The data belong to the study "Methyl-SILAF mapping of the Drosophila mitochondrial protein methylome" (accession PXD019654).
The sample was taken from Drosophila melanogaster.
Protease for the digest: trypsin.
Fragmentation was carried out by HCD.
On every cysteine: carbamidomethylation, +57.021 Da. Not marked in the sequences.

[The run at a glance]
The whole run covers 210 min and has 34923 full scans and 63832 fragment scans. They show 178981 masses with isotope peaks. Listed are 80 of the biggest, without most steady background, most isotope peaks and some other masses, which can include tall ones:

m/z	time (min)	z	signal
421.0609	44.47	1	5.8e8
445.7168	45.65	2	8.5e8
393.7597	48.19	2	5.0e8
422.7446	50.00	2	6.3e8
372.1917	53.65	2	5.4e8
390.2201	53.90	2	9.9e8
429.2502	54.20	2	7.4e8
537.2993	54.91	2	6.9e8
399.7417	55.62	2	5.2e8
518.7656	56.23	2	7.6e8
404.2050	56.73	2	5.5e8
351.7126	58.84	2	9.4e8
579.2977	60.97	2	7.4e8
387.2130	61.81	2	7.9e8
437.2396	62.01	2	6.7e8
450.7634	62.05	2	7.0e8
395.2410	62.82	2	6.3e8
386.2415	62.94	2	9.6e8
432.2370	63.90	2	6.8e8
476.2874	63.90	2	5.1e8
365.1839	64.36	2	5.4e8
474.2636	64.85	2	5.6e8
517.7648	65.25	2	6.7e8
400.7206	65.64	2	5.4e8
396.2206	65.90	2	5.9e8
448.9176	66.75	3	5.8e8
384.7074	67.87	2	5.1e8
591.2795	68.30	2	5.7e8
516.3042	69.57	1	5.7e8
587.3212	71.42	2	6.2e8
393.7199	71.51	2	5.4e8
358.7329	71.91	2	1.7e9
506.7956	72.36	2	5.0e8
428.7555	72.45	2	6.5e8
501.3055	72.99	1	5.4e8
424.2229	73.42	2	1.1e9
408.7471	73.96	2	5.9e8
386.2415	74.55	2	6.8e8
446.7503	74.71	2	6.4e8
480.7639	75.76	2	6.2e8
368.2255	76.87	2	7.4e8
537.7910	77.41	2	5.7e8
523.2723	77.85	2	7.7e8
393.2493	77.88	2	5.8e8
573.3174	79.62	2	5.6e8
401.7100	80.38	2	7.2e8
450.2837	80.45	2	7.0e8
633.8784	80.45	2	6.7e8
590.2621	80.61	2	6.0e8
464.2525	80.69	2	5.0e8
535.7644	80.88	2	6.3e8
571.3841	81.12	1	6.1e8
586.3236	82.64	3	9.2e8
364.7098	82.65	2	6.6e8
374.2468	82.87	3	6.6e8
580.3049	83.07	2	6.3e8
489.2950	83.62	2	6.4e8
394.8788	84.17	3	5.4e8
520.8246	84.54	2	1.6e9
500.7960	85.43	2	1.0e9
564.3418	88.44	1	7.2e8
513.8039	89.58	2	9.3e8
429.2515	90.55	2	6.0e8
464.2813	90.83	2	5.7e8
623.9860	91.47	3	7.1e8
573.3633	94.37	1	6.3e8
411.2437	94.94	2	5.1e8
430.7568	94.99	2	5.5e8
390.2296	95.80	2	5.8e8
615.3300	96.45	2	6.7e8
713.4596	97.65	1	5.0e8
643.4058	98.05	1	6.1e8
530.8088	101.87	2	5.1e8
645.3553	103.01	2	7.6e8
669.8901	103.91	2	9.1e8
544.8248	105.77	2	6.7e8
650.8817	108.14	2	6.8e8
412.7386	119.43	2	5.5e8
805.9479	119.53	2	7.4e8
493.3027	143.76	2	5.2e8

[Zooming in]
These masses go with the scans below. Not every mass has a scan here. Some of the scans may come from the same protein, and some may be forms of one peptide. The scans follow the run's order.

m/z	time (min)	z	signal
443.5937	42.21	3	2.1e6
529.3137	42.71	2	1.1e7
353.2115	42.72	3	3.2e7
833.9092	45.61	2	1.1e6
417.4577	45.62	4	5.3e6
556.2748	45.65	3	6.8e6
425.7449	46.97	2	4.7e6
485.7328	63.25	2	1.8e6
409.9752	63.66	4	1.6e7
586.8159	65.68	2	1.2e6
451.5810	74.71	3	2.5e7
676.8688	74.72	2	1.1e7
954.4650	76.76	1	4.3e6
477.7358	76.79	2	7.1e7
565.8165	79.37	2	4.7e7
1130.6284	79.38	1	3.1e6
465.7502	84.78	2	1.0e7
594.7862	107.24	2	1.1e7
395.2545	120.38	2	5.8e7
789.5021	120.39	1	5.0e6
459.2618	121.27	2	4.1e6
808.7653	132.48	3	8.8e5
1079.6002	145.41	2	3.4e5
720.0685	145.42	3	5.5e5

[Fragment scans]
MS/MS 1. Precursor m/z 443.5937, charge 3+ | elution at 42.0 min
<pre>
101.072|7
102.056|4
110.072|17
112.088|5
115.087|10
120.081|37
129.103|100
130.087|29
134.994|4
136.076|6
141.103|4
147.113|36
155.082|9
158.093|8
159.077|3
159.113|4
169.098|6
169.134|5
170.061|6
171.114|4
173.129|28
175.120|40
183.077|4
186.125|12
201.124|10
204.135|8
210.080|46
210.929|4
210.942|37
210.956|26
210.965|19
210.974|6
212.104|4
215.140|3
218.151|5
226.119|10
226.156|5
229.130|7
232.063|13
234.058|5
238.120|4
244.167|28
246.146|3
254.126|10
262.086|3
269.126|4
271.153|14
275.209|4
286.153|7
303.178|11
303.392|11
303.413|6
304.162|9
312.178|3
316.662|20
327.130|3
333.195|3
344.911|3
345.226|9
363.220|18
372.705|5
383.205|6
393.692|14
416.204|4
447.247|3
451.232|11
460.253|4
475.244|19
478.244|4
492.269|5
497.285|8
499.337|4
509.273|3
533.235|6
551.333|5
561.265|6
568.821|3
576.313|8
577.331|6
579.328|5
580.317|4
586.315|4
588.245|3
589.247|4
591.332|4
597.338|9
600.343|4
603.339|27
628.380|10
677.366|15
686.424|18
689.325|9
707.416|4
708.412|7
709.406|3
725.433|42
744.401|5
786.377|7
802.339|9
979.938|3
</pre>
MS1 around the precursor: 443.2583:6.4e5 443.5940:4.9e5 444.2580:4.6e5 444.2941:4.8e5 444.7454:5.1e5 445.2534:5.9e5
Sequence: NRFGKPERPVK picked at isotope +1 [almost certain, 98%]
Source protein: Trifunctional enzyme subunit alpha, mitochondrial (Mtpalpha, Q9V397)
Assigned peaks:
  147.113 y1
  499.337 y4
  628.380 y5
  725.433 y6
  363.220 y6++
  271.153 b2
  475.244 b4
  603.339 b5
  591.332 b10++
  129.103 y1-H2O
  130.087 y1-NH3
  708.412 y6-NH3
  254.126 b2-NH3
  586.315 b5-NH3
  447.247 a4
  333.195 int. FGK
  383.205 int. PER
  579.328 int. PERPV
  102.056 immonium E
  112.088 immonium R-NH3
  120.081 immonium F

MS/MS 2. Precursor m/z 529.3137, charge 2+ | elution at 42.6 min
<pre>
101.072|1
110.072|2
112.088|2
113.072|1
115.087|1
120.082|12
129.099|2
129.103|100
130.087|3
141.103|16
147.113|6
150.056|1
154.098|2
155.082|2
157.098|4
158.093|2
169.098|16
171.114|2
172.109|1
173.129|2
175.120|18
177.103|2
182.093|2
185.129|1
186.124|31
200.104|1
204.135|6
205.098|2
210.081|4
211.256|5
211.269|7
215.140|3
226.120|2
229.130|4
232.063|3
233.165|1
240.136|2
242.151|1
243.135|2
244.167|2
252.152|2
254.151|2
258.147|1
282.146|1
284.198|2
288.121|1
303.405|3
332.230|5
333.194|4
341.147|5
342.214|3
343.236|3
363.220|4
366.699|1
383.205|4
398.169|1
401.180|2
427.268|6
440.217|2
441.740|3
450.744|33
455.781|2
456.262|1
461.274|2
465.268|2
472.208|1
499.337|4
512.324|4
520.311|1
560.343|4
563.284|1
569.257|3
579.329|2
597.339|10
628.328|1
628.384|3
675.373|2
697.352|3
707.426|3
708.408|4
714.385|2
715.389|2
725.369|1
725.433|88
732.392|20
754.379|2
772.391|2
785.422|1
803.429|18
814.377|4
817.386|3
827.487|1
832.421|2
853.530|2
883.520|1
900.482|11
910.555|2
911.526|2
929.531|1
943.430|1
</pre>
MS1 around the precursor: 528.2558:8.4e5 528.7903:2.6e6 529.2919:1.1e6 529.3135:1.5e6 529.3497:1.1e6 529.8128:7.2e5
Sequence: FGKPERPVK [almost certain, 99%]
Source protein: Trifunctional enzyme subunit alpha, mitochondrial (Mtpalpha, Q9V397)
Assigned peaks:
  147.113 y1
  343.236 y3
  499.337 y4
  628.384 y5
  725.433 y6
  363.220 y6++
  853.530 y7
  427.268 y7++
  910.555 y8
  455.781 y8++
  205.098 b2
  333.194 b3
  715.389 b6
  456.262 b8++
  129.103 y1-H2O
  130.087 y1-NH3
  707.426 y6-H2O
  708.408 y6-NH3
  177.103 a2
  520.311 precursor-H2O++
  383.205 int. PER
  579.329 int. PERPV
  112.088 immonium R-NH3
  120.082 immonium F
Likely interfering peptide: GVPAGDVEKGK, 2+, precursor 528.79. Ions: b2 157.098, y2 204.135, b3 254.151, y3 332.230, y4 461.274, y5 560.343, y6 675.373, y7 732.392, y8 803.429, y9 900.482

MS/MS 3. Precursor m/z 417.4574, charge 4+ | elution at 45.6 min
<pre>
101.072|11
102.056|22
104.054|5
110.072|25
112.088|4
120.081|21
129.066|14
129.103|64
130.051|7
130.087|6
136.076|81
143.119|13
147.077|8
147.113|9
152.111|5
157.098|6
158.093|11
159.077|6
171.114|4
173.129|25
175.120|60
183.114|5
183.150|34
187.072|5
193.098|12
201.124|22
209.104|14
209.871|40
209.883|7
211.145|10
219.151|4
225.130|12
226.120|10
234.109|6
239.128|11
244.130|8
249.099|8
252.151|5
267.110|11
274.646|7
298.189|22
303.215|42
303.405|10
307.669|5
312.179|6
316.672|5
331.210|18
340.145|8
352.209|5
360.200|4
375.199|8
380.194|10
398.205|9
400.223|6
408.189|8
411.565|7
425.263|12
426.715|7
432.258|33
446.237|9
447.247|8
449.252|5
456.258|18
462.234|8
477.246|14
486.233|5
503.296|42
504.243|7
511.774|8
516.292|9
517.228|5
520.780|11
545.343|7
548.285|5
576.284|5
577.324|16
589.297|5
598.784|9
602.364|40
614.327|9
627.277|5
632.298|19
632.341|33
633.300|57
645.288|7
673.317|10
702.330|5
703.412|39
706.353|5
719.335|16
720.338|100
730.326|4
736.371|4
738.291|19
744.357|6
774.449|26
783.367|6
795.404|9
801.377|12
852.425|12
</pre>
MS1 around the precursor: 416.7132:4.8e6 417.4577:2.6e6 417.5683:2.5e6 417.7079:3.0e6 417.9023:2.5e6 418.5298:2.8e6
Sequence: AGVDKGTDAGYEAERK [almost certain, 99%]
Source protein: Trifunctional enzyme subunit alpha, mitochondrial (Mtpalpha, Q9V397)
Assigned peaks:
  147.113 y1
  303.215 y2
  152.111 y2++
  432.258 y3
  503.296 y4
  252.151 y4++
  632.341 y5
  316.672 y5++
  795.404 y6
  398.205 y6++
  852.425 y7
  426.715 y7++
  462.234 y8++
  598.784 y11++
  720.338 y13++
  129.066 b2
  744.357 b8
  129.103 y1-H2O
  130.087 y1-NH3
  614.327 y5-H2O
  307.669 y5-H2O++
  101.072 a2
  400.223 int. GVDK
  486.233 int. EAER
  102.056 immonium E
  112.088 immonium R-NH3
  136.076 immonium Y
Likely interfering peptide: ISGEDVGR, 2+, precursor 416.71. Ions: y1 175.120, b2 201.124, y3 331.210, y4 446.237, y6 632.298, y7 719.335

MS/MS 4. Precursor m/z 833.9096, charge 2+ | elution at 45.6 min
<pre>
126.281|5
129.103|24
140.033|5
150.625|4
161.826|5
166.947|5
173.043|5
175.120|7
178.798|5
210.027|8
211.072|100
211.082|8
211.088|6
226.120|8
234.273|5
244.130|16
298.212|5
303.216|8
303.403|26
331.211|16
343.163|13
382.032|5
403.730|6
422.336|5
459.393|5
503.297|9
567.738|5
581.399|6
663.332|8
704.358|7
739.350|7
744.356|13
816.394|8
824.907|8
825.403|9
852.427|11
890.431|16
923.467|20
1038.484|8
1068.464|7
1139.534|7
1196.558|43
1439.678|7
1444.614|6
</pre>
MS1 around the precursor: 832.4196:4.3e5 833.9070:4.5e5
Same neutral mass as scan 3, in a different charge state and at about the same time. Recurring here: that scan's b8, y2, y4 and y7.
Sequence: AGVDKGTDAGYEAERK [almost certain, 99%]
Source protein: Trifunctional enzyme subunit alpha, mitochondrial (Mtpalpha, Q9V397)
Assigned peaks:
  303.216 y2
  503.297 y4
  852.427 y7
  923.467 y8
  1038.484 y9
  1139.534 y10
  1196.558 y11
  1439.678 y13
  343.163 b4
  744.356 b8
  129.103 y1-H2O
  824.907 precursor-H2O++
  825.403 precursor-NH3++

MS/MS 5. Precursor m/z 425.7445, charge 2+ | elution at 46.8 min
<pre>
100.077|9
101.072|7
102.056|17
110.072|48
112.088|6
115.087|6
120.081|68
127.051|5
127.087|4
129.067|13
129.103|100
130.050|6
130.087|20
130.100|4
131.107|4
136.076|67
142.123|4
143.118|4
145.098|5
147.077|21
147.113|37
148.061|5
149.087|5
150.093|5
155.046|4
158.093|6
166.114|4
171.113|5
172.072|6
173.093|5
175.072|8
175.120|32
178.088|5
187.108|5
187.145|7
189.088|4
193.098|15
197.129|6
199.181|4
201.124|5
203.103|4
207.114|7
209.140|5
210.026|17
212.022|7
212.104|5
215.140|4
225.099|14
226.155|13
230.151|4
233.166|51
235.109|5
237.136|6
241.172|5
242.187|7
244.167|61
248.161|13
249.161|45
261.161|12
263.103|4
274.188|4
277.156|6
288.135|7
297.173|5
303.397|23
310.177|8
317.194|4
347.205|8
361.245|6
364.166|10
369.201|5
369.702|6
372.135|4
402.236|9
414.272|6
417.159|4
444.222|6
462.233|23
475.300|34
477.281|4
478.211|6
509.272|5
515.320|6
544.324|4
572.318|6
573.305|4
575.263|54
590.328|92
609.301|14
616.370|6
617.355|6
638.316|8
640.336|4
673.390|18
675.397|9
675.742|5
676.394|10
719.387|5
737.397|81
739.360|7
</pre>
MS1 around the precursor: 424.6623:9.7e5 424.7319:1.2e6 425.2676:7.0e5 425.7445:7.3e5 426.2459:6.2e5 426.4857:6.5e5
Sequence: unknown

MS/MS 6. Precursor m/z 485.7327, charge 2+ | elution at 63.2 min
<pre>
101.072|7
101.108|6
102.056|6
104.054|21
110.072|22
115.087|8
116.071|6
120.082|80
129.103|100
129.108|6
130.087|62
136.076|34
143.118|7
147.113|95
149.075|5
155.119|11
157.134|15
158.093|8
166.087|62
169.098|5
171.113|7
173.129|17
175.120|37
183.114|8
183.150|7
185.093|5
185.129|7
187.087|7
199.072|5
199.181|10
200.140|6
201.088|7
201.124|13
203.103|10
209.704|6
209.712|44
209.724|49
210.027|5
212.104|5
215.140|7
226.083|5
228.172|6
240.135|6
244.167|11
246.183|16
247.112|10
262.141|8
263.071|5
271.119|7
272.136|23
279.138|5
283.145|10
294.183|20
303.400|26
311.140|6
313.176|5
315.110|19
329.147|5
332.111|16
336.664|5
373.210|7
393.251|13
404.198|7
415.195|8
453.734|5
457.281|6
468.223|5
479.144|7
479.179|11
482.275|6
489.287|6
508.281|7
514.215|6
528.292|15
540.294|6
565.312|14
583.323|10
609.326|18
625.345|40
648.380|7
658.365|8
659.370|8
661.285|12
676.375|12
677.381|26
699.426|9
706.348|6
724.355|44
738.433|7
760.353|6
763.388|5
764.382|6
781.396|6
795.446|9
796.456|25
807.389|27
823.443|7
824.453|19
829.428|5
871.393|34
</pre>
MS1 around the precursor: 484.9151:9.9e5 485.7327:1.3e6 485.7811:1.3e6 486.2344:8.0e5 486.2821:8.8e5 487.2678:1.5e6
Sequence: VM[Oxidation]DTDFVK [almost certain, 99%]
Source protein: Trifunctional enzyme subunit alpha, mitochondrial (Mtpalpha, Q9V397)
Assigned peaks:
  147.113 y1
  246.183 y2
  393.251 y3
  508.281 y4
  609.326 y5
  724.355 y6
  871.393 y7
  247.112 b2
  129.103 y1-H2O
  130.087 y1-NH3
  228.172 y2-H2O
  706.348 y6-H2O
  807.389 y7-CH4SO
  183.114 b2-CH4SO
  514.215 b5-CH4SO
  661.285 b6-CH4SO
  760.353 b7-CH4SO
  453.734 precursor-CH4SO++
  332.111 int. DTD
  479.144 int. M[Oxidation]DTD
  479.179 int. DTDF
  101.108 immonium K
  104.054 immonium M
  120.082 immonium F

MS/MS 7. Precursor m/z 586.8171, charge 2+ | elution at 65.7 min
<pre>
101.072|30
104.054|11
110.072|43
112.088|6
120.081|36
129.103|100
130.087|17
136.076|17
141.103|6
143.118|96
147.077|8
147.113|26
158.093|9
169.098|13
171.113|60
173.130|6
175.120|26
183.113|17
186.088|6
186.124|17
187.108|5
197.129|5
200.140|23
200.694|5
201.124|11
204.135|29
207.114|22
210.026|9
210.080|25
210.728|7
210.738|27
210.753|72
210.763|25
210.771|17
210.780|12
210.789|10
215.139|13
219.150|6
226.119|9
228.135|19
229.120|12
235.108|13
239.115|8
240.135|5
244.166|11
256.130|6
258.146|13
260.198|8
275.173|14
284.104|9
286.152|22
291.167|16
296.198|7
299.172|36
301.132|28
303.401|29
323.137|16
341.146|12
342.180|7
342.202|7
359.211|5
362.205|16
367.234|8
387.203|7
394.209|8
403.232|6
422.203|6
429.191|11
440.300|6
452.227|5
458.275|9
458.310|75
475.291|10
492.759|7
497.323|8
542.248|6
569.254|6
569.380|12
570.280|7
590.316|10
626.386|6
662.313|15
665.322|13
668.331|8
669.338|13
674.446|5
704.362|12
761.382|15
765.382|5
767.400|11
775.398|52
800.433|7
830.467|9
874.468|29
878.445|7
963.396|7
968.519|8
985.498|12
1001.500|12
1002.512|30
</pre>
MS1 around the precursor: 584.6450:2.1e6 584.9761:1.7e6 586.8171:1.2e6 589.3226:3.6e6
Sequence: AVQVANDLASGK [almost certain, 99%]
Source protein: Trifunctional enzyme subunit alpha, mitochondrial (Mtpalpha, Q9V397)
Assigned peaks:
  147.113 y1
  204.135 y2
  291.167 y3
  362.205 y4
  475.291 y5
  590.316 y6
  704.362 y7
  775.398 y8
  874.468 y9
  171.113 b2
  299.172 b3
  129.103 y1-H2O
  130.087 y1-NH3
  186.124 y2-H2O
  187.108 y2-NH3
  985.498 y10-NH3
  492.759 y10-H2O++
  143.118 a2
  101.072 immonium Q

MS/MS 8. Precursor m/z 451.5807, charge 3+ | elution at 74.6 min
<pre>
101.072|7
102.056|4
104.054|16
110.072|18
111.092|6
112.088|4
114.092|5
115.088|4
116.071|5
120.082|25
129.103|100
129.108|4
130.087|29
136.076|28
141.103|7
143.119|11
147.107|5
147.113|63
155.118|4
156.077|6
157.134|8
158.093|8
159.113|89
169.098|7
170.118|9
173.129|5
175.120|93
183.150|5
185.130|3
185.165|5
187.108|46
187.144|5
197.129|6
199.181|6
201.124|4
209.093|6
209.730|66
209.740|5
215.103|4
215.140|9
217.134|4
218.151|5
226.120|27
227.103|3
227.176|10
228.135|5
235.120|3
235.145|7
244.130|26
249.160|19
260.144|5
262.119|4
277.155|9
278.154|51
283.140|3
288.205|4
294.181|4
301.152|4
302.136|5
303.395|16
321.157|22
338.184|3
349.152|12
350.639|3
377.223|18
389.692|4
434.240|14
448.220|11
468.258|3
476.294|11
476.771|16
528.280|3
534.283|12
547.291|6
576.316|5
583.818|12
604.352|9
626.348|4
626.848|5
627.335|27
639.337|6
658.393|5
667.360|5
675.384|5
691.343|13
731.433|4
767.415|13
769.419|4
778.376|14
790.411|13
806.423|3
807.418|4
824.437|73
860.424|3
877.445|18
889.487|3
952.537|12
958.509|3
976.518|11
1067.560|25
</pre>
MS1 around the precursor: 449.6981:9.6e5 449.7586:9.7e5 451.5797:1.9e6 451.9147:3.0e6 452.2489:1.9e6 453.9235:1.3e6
Sequence: VSVDKGYQVVMK [almost certain, 99%]
Source protein: Trifunctional enzyme subunit alpha, mitochondrial (Mtpalpha, Q9V397)
Assigned peaks:
  147.113 y1
  278.154 y2
  377.223 y3
  476.294 y4
  604.352 y5
  767.415 y6
  824.437 y7
  952.537 y8
  476.771 y8++
  1067.560 y9
  534.283 y9++
  583.818 y10++
  627.335 y11++
  187.108 b2
  877.445 b8
  976.518 b9
  129.103 y1-H2O
  130.087 y1-NH3
  260.144 y2-H2O
  807.418 y7-NH3
  468.258 y8-NH3++
  169.098 b2-H2O
  860.424 b8-NH3
  958.509 b9-H2O
  159.113 a2
  215.103 int. VD
  228.135 int. QV
  244.130 int. DK
  301.152 int. DKG
  302.136 int. SVD
  349.152 int. GYQ
  448.220 int. GYQV
  101.072 immonium Q
  104.054 immonium M
  136.076 immonium Y

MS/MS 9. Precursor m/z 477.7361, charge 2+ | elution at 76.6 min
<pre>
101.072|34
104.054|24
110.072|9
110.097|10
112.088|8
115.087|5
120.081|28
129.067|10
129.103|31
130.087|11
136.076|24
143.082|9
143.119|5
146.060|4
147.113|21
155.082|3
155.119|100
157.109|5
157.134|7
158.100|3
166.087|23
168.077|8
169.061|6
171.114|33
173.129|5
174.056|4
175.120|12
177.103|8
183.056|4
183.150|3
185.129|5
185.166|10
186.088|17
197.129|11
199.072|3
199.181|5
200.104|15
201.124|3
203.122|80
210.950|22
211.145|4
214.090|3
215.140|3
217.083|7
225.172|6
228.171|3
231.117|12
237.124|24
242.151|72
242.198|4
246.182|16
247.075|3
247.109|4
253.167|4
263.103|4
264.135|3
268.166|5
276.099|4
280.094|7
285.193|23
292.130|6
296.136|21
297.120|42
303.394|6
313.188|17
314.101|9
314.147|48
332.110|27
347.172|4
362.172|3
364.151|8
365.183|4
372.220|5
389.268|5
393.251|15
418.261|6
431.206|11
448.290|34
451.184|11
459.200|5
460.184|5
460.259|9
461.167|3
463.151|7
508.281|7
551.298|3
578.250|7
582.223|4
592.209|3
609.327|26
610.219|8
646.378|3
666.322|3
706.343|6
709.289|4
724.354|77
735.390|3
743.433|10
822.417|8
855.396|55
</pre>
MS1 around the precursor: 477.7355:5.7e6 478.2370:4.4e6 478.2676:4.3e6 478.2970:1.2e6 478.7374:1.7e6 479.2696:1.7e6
Relative to scan 6, this peptide measures about 15.99 Da lighter. Recurring here: that scan's y1, y2, y3, y4, y5 and y6. Shifted by that mass: that scan's b2 to 231.117, y7 to 855.396.
Sequence: VMDTDFVK [almost certain, 99%]
Source protein: Trifunctional enzyme subunit alpha, mitochondrial (Mtpalpha, Q9V397)
Assigned peaks:
  147.113 y1
  246.182 y2
  393.251 y3
  508.281 y4
  609.327 y5
  724.354 y6
  855.396 y7
  231.117 b2
  709.289 b6
  129.103 y1-H2O
  130.087 y1-NH3
  228.171 y2-H2O
  706.343 y6-H2O
  203.122 a2
  314.101 int. DTD-H2O
  332.110 int. DTD
  362.172 int. DFV
  364.151 int. TDF
  463.151 int. MDTD
  104.054 immonium M
  120.081 immonium F

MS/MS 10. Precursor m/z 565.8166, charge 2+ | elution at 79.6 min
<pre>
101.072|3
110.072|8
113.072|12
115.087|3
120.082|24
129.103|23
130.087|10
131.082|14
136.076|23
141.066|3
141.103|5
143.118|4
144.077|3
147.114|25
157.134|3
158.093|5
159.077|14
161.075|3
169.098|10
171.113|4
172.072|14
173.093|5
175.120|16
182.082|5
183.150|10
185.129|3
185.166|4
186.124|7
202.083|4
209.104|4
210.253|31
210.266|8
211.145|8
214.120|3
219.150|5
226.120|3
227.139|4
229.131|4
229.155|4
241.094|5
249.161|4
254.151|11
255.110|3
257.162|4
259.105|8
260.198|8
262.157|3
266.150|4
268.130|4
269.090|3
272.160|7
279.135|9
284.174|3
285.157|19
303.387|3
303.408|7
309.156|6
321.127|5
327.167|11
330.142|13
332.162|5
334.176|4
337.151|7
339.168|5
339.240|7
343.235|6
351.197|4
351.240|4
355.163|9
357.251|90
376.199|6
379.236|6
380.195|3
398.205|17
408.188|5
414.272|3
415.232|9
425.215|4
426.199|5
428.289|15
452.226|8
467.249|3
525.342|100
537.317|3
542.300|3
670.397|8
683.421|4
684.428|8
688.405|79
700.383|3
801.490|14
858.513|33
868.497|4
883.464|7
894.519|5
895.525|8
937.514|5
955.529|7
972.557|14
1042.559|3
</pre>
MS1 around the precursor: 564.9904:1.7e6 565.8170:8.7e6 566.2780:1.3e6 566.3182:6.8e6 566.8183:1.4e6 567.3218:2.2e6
Sequence: ASNGLYPAPLK [almost certain, 99%]
Source protein: Trifunctional enzyme subunit alpha, mitochondrial (Mtpalpha, Q9V397)
Assigned peaks:
  147.114 y1
  260.198 y2
  357.251 y3
  428.289 y4
  525.342 y5
  688.405 y6
  801.490 y7
  858.513 y8
  972.557 y9
  159.077 b2
  330.142 b4
  129.103 y1-H2O
  130.087 y1-NH3
  339.240 y3-H2O
  955.529 y9-NH3
  1042.559 y10-NH3
  141.066 b2-H2O
  255.110 b3-H2O
  425.215 b5-H2O
  426.199 b5-NH3
  131.082 a2
  141.103 int. PA-CO
  143.118 int. GL-CO
  144.077 int. NG-CO
  169.098 int. PA
  171.113 int. GL
  172.072 int. NG
  183.150 int. PL-CO
  202.083 int. SN
  211.145 int. PL
  241.094 int. SNG-H2O
  259.105 int. SNG
  266.150 int. PAP
  285.157 int. NGL
  332.162 int. YPA
  334.176 int. GLY
  379.236 int. PAPL
  136.076 immonium Y

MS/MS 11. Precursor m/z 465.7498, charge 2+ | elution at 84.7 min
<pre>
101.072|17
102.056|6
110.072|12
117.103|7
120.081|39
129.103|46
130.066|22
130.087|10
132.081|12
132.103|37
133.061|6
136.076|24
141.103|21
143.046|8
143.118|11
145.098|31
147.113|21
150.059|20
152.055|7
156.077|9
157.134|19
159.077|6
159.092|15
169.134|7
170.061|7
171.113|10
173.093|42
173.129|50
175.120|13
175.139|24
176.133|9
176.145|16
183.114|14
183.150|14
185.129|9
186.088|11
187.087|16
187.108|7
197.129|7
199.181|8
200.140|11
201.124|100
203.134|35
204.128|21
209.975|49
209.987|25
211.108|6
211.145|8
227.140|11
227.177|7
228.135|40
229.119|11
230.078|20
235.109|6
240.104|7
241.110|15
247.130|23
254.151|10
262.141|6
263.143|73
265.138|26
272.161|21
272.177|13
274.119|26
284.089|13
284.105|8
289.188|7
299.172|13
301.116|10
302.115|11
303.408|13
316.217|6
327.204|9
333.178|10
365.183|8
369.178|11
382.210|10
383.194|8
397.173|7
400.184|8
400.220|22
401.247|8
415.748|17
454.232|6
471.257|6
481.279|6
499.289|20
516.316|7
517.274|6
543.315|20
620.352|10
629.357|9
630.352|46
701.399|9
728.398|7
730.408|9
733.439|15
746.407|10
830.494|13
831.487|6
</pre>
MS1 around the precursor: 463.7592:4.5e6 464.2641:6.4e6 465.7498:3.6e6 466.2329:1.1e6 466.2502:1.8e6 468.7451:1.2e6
Sequence: TAVQVANDL [highly likely, 90%]
Source protein: Trifunctional enzyme subunit alpha, mitochondrial (Mtpalpha, Q9V397)
Assigned peaks:
  132.103 y1
  247.130 y2
  173.093 b2
  272.161 b3
  400.220 b4
  499.289 b5
  229.119 y2-H2O
  254.151 b3-H2O
  382.210 b4-H2O
  383.194 b4-NH3
  481.279 b5-H2O
  145.098 a2
  101.072 immonium Q

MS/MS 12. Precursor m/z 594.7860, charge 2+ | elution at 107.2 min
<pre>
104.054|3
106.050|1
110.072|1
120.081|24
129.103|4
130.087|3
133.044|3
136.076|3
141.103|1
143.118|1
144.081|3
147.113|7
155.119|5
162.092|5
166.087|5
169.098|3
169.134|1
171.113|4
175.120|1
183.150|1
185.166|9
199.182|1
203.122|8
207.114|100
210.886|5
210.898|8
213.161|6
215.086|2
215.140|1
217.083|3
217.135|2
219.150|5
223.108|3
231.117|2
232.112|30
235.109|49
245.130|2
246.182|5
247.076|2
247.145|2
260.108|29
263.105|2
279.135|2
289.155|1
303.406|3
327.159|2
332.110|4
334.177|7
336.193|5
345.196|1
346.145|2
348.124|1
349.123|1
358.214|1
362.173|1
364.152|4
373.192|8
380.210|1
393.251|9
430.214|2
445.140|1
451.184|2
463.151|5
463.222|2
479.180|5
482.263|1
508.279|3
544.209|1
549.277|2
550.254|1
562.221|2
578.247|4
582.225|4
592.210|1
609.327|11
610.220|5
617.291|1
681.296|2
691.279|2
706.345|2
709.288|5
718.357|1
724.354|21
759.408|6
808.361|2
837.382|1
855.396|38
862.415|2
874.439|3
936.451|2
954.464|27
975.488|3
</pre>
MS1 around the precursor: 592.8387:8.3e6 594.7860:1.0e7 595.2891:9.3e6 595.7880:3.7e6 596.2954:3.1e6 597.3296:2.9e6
Against scan 9, this peptide measures about 234.10 Da heavier. Shared peaks include scan 9's y1, y2, y3, y4, y5, y6 and y7.
Sequence: SFVMDTDFVK [almost certain, 99%]
Source protein: Trifunctional enzyme subunit alpha, mitochondrial (Mtpalpha, Q9V397)
Assigned peaks:
  147.113 y1
  246.182 y2
  393.251 y3
  508.279 y4
  609.327 y5
  724.354 y6
  855.396 y7
  954.464 y8
  235.109 b2
  334.177 b3
  681.296 b6
  129.103 y1-H2O
  130.087 y1-NH3
  706.345 y6-H2O
  837.382 y7-H2O
  936.451 y8-H2O
  207.114 a2
  203.122 int. VM-CO
  217.083 int. DT
  219.150 int. FV-CO
  231.117 int. VM
  247.076 int. MD
  247.145 int. FV
  263.105 int. DF
  332.110 int. DTD
  346.145 int. VMD
  348.124 int. MDT
  362.173 int. DFV
  364.152 int. TDF
  463.151 int. MDTD
  463.222 int. TDFV
  479.180 int. DTDF
  104.054 immonium M
  120.081 immonium F

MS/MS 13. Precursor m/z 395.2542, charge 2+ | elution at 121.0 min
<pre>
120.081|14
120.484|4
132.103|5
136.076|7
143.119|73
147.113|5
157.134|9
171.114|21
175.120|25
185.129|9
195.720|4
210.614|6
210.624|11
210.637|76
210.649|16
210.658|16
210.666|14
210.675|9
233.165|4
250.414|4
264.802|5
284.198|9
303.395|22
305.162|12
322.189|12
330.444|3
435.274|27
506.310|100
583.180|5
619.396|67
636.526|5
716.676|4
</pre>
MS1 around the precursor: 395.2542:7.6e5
Sequence: GLIALFR [almost certain, 99%]
Source protein: Trifunctional enzyme subunit alpha, mitochondrial (Mtpalpha, Q9V397)
Assigned peaks:
  175.120 y1
  322.189 y2
  435.274 y3
  506.310 y4
  619.396 y5
  171.114 b2
  284.198 b3
  305.162 y2-NH3
  143.119 a2
  157.134 int. IA-CO
  185.129 int. IA
  120.081 immonium F

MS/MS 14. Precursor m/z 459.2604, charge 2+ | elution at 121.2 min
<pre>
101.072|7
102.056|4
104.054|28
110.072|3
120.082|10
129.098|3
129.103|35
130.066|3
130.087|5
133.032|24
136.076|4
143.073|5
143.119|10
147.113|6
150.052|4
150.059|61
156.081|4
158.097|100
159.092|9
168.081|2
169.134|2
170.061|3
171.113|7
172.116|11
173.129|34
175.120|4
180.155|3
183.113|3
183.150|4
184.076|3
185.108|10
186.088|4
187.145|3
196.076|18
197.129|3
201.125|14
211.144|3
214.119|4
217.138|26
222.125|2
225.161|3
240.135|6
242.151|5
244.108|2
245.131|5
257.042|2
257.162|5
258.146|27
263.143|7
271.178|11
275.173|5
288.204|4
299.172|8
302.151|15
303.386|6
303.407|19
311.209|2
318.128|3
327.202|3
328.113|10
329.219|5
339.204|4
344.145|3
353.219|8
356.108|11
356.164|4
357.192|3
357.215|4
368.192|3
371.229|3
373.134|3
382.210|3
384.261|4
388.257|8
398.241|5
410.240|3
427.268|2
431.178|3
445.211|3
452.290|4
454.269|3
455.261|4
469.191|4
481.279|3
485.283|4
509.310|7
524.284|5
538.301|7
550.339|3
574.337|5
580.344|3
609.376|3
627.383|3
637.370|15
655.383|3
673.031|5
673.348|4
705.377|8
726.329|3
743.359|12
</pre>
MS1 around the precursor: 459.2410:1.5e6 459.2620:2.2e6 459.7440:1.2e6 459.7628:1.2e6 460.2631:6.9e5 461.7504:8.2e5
Sequence: TVGVLGAGLM [almost certain, 99%]
Source protein: Trifunctional enzyme subunit alpha, mitochondrial (Mtpalpha, Q9V397)
Assigned peaks:
  150.059 y1
  263.143 y2
  201.125 b2
  258.146 b3
  357.215 b4
  655.383 b8
  245.131 y2-H2O
  183.113 b2-H2O
  240.135 b3-H2O
  339.204 b4-H2O
  452.290 b5-H2O
  509.310 b6-H2O
  580.344 b7-H2O
  637.370 b8-H2O
  173.129 a2
  329.219 a4
  627.383 a8
  186.088 int. GAG
  242.151 int. LGA
  299.172 int. LGAG
  327.202 int. GVLG
  104.054 immonium M

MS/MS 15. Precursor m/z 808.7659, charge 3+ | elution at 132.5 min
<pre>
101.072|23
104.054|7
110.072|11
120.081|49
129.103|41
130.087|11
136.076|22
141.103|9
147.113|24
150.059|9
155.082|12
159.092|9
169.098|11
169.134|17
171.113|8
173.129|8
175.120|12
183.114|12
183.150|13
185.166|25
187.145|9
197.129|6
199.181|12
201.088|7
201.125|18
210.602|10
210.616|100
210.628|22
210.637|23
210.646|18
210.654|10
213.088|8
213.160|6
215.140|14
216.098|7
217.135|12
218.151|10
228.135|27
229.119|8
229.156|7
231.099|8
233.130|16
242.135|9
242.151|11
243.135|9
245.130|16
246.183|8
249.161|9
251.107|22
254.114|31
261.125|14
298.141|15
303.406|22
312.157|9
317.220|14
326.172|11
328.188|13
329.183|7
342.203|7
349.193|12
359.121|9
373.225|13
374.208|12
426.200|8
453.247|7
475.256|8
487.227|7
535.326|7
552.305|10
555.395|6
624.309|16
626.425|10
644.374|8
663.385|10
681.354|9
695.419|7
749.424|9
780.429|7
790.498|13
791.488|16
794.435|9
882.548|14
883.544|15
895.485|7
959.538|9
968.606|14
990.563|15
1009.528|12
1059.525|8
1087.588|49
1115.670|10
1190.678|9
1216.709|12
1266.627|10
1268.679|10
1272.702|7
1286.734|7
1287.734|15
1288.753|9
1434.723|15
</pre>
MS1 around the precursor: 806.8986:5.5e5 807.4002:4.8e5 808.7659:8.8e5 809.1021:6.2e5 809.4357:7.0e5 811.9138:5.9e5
Sequence: LVDPLGPGLQPAEQNTIEYLEK [highly likely, 90%]
Source protein: Trifunctional enzyme subunit alpha, mitochondrial (Mtpalpha, Q9V397)
Assigned peaks:
  147.113 y1
  552.305 y4
  681.354 y5
  794.435 y6
  895.485 y7
  1009.528 y8
  1266.627 y10
  1434.723 y12
  213.160 b2
  328.188 b3
  749.424 b8
  990.563 b10
  129.103 y1-H2O
  130.087 y1-NH3
  185.166 a2
  101.072 immonium Q
  136.076 immonium Y

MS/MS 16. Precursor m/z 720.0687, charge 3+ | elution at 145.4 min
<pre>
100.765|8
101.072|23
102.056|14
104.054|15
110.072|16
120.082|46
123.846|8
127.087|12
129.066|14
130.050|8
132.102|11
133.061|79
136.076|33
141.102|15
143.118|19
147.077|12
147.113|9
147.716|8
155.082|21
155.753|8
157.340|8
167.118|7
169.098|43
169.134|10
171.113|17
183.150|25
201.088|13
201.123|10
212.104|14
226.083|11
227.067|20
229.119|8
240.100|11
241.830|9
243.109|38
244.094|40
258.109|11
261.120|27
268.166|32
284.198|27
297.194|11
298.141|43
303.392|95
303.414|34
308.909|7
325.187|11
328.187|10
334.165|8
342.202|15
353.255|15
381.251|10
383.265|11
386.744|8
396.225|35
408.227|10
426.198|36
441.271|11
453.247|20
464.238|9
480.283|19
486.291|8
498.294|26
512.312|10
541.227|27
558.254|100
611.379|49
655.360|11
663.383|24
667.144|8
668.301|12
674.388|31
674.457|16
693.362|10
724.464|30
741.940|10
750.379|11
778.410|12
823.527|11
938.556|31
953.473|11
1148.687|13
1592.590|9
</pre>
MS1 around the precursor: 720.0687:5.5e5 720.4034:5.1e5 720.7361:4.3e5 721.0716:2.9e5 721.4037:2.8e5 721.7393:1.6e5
Sequence: LGIVDLLVDPLGPGLQPAEQN [almost certain, 99%]
Source protein: Trifunctional enzyme subunit alpha, mitochondrial (Mtpalpha, Q9V397)
Assigned peaks:
  133.061 y1
  261.120 y2
  558.254 y5
  953.473 y9
  171.113 b2
  284.198 b3
  383.265 b4
  498.294 b5
  611.379 b6
  724.464 b7
  823.527 b8
  938.556 b9
  1148.687 b11
  243.109 y2-H2O
  244.094 y2-NH3
  541.227 y5-NH3
  668.301 y6-H2O
  480.283 b5-H2O
  143.118 a2
  212.104 int. GPG
  268.166 int. PLG
  298.141 int. PAE
  325.187 int. LGPG
  328.187 int. IVD
  342.202 int. DLL
  396.225 int. PGLQ
  426.198 int. QPAE
  441.271 int. IVDL
  101.072 immonium Q
  102.056 immonium E

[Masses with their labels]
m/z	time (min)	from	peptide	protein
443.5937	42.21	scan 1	NRFGKPERPVK picked at isotope +1	Mtpalpha
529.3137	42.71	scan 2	FGKPERPVK	Mtpalpha
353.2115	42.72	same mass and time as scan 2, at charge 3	FGKPERPVK	Mtpalpha
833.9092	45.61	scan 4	AGVDKGTDAGYEAERK	Mtpalpha
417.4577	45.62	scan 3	AGVDKGTDAGYEAERK	Mtpalpha
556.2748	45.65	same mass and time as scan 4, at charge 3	AGVDKGTDAGYEAERK	Mtpalpha
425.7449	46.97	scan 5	unknown	-
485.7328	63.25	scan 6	VM[Oxidation]DTDFVK	Mtpalpha
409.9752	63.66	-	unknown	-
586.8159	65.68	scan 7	AVQVANDLASGK	Mtpalpha
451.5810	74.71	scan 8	VSVDKGYQVVMK	Mtpalpha
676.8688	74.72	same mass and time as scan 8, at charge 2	VSVDKGYQVVMK	Mtpalpha
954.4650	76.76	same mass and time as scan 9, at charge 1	VMDTDFVK	Mtpalpha
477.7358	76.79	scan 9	VMDTDFVK	Mtpalpha
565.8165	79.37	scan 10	ASNGLYPAPLK	Mtpalpha
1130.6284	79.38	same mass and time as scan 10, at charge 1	ASNGLYPAPLK	Mtpalpha
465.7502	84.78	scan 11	TAVQVANDL	Mtpalpha
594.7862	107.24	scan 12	SFVMDTDFVK	Mtpalpha
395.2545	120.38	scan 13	GLIALFR	Mtpalpha
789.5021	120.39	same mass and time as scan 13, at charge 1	GLIALFR	Mtpalpha
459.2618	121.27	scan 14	TVGVLGAGLM	Mtpalpha
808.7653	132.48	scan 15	LVDPLGPGLQPAEQNTIEYLEK	Mtpalpha
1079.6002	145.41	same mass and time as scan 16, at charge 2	LGIVDLLVDPLGPGLQPAEQN	Mtpalpha
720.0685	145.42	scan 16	LGIVDLLVDPLGPGLQPAEQN	Mtpalpha

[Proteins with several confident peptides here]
- Scans 1, 2, 3, 4, 6, 7, 8, 9, 10, 11, 12, 13, 14, 15 and 16: 13 peptides of Trifunctional enzyme subunit alpha, mitochondrial (Mtpalpha, Q9V397). These scans cover residues 226-266, 282-291, 305-315, 322-337, 350-356, 364-384 and 391-402 of its 783 residues.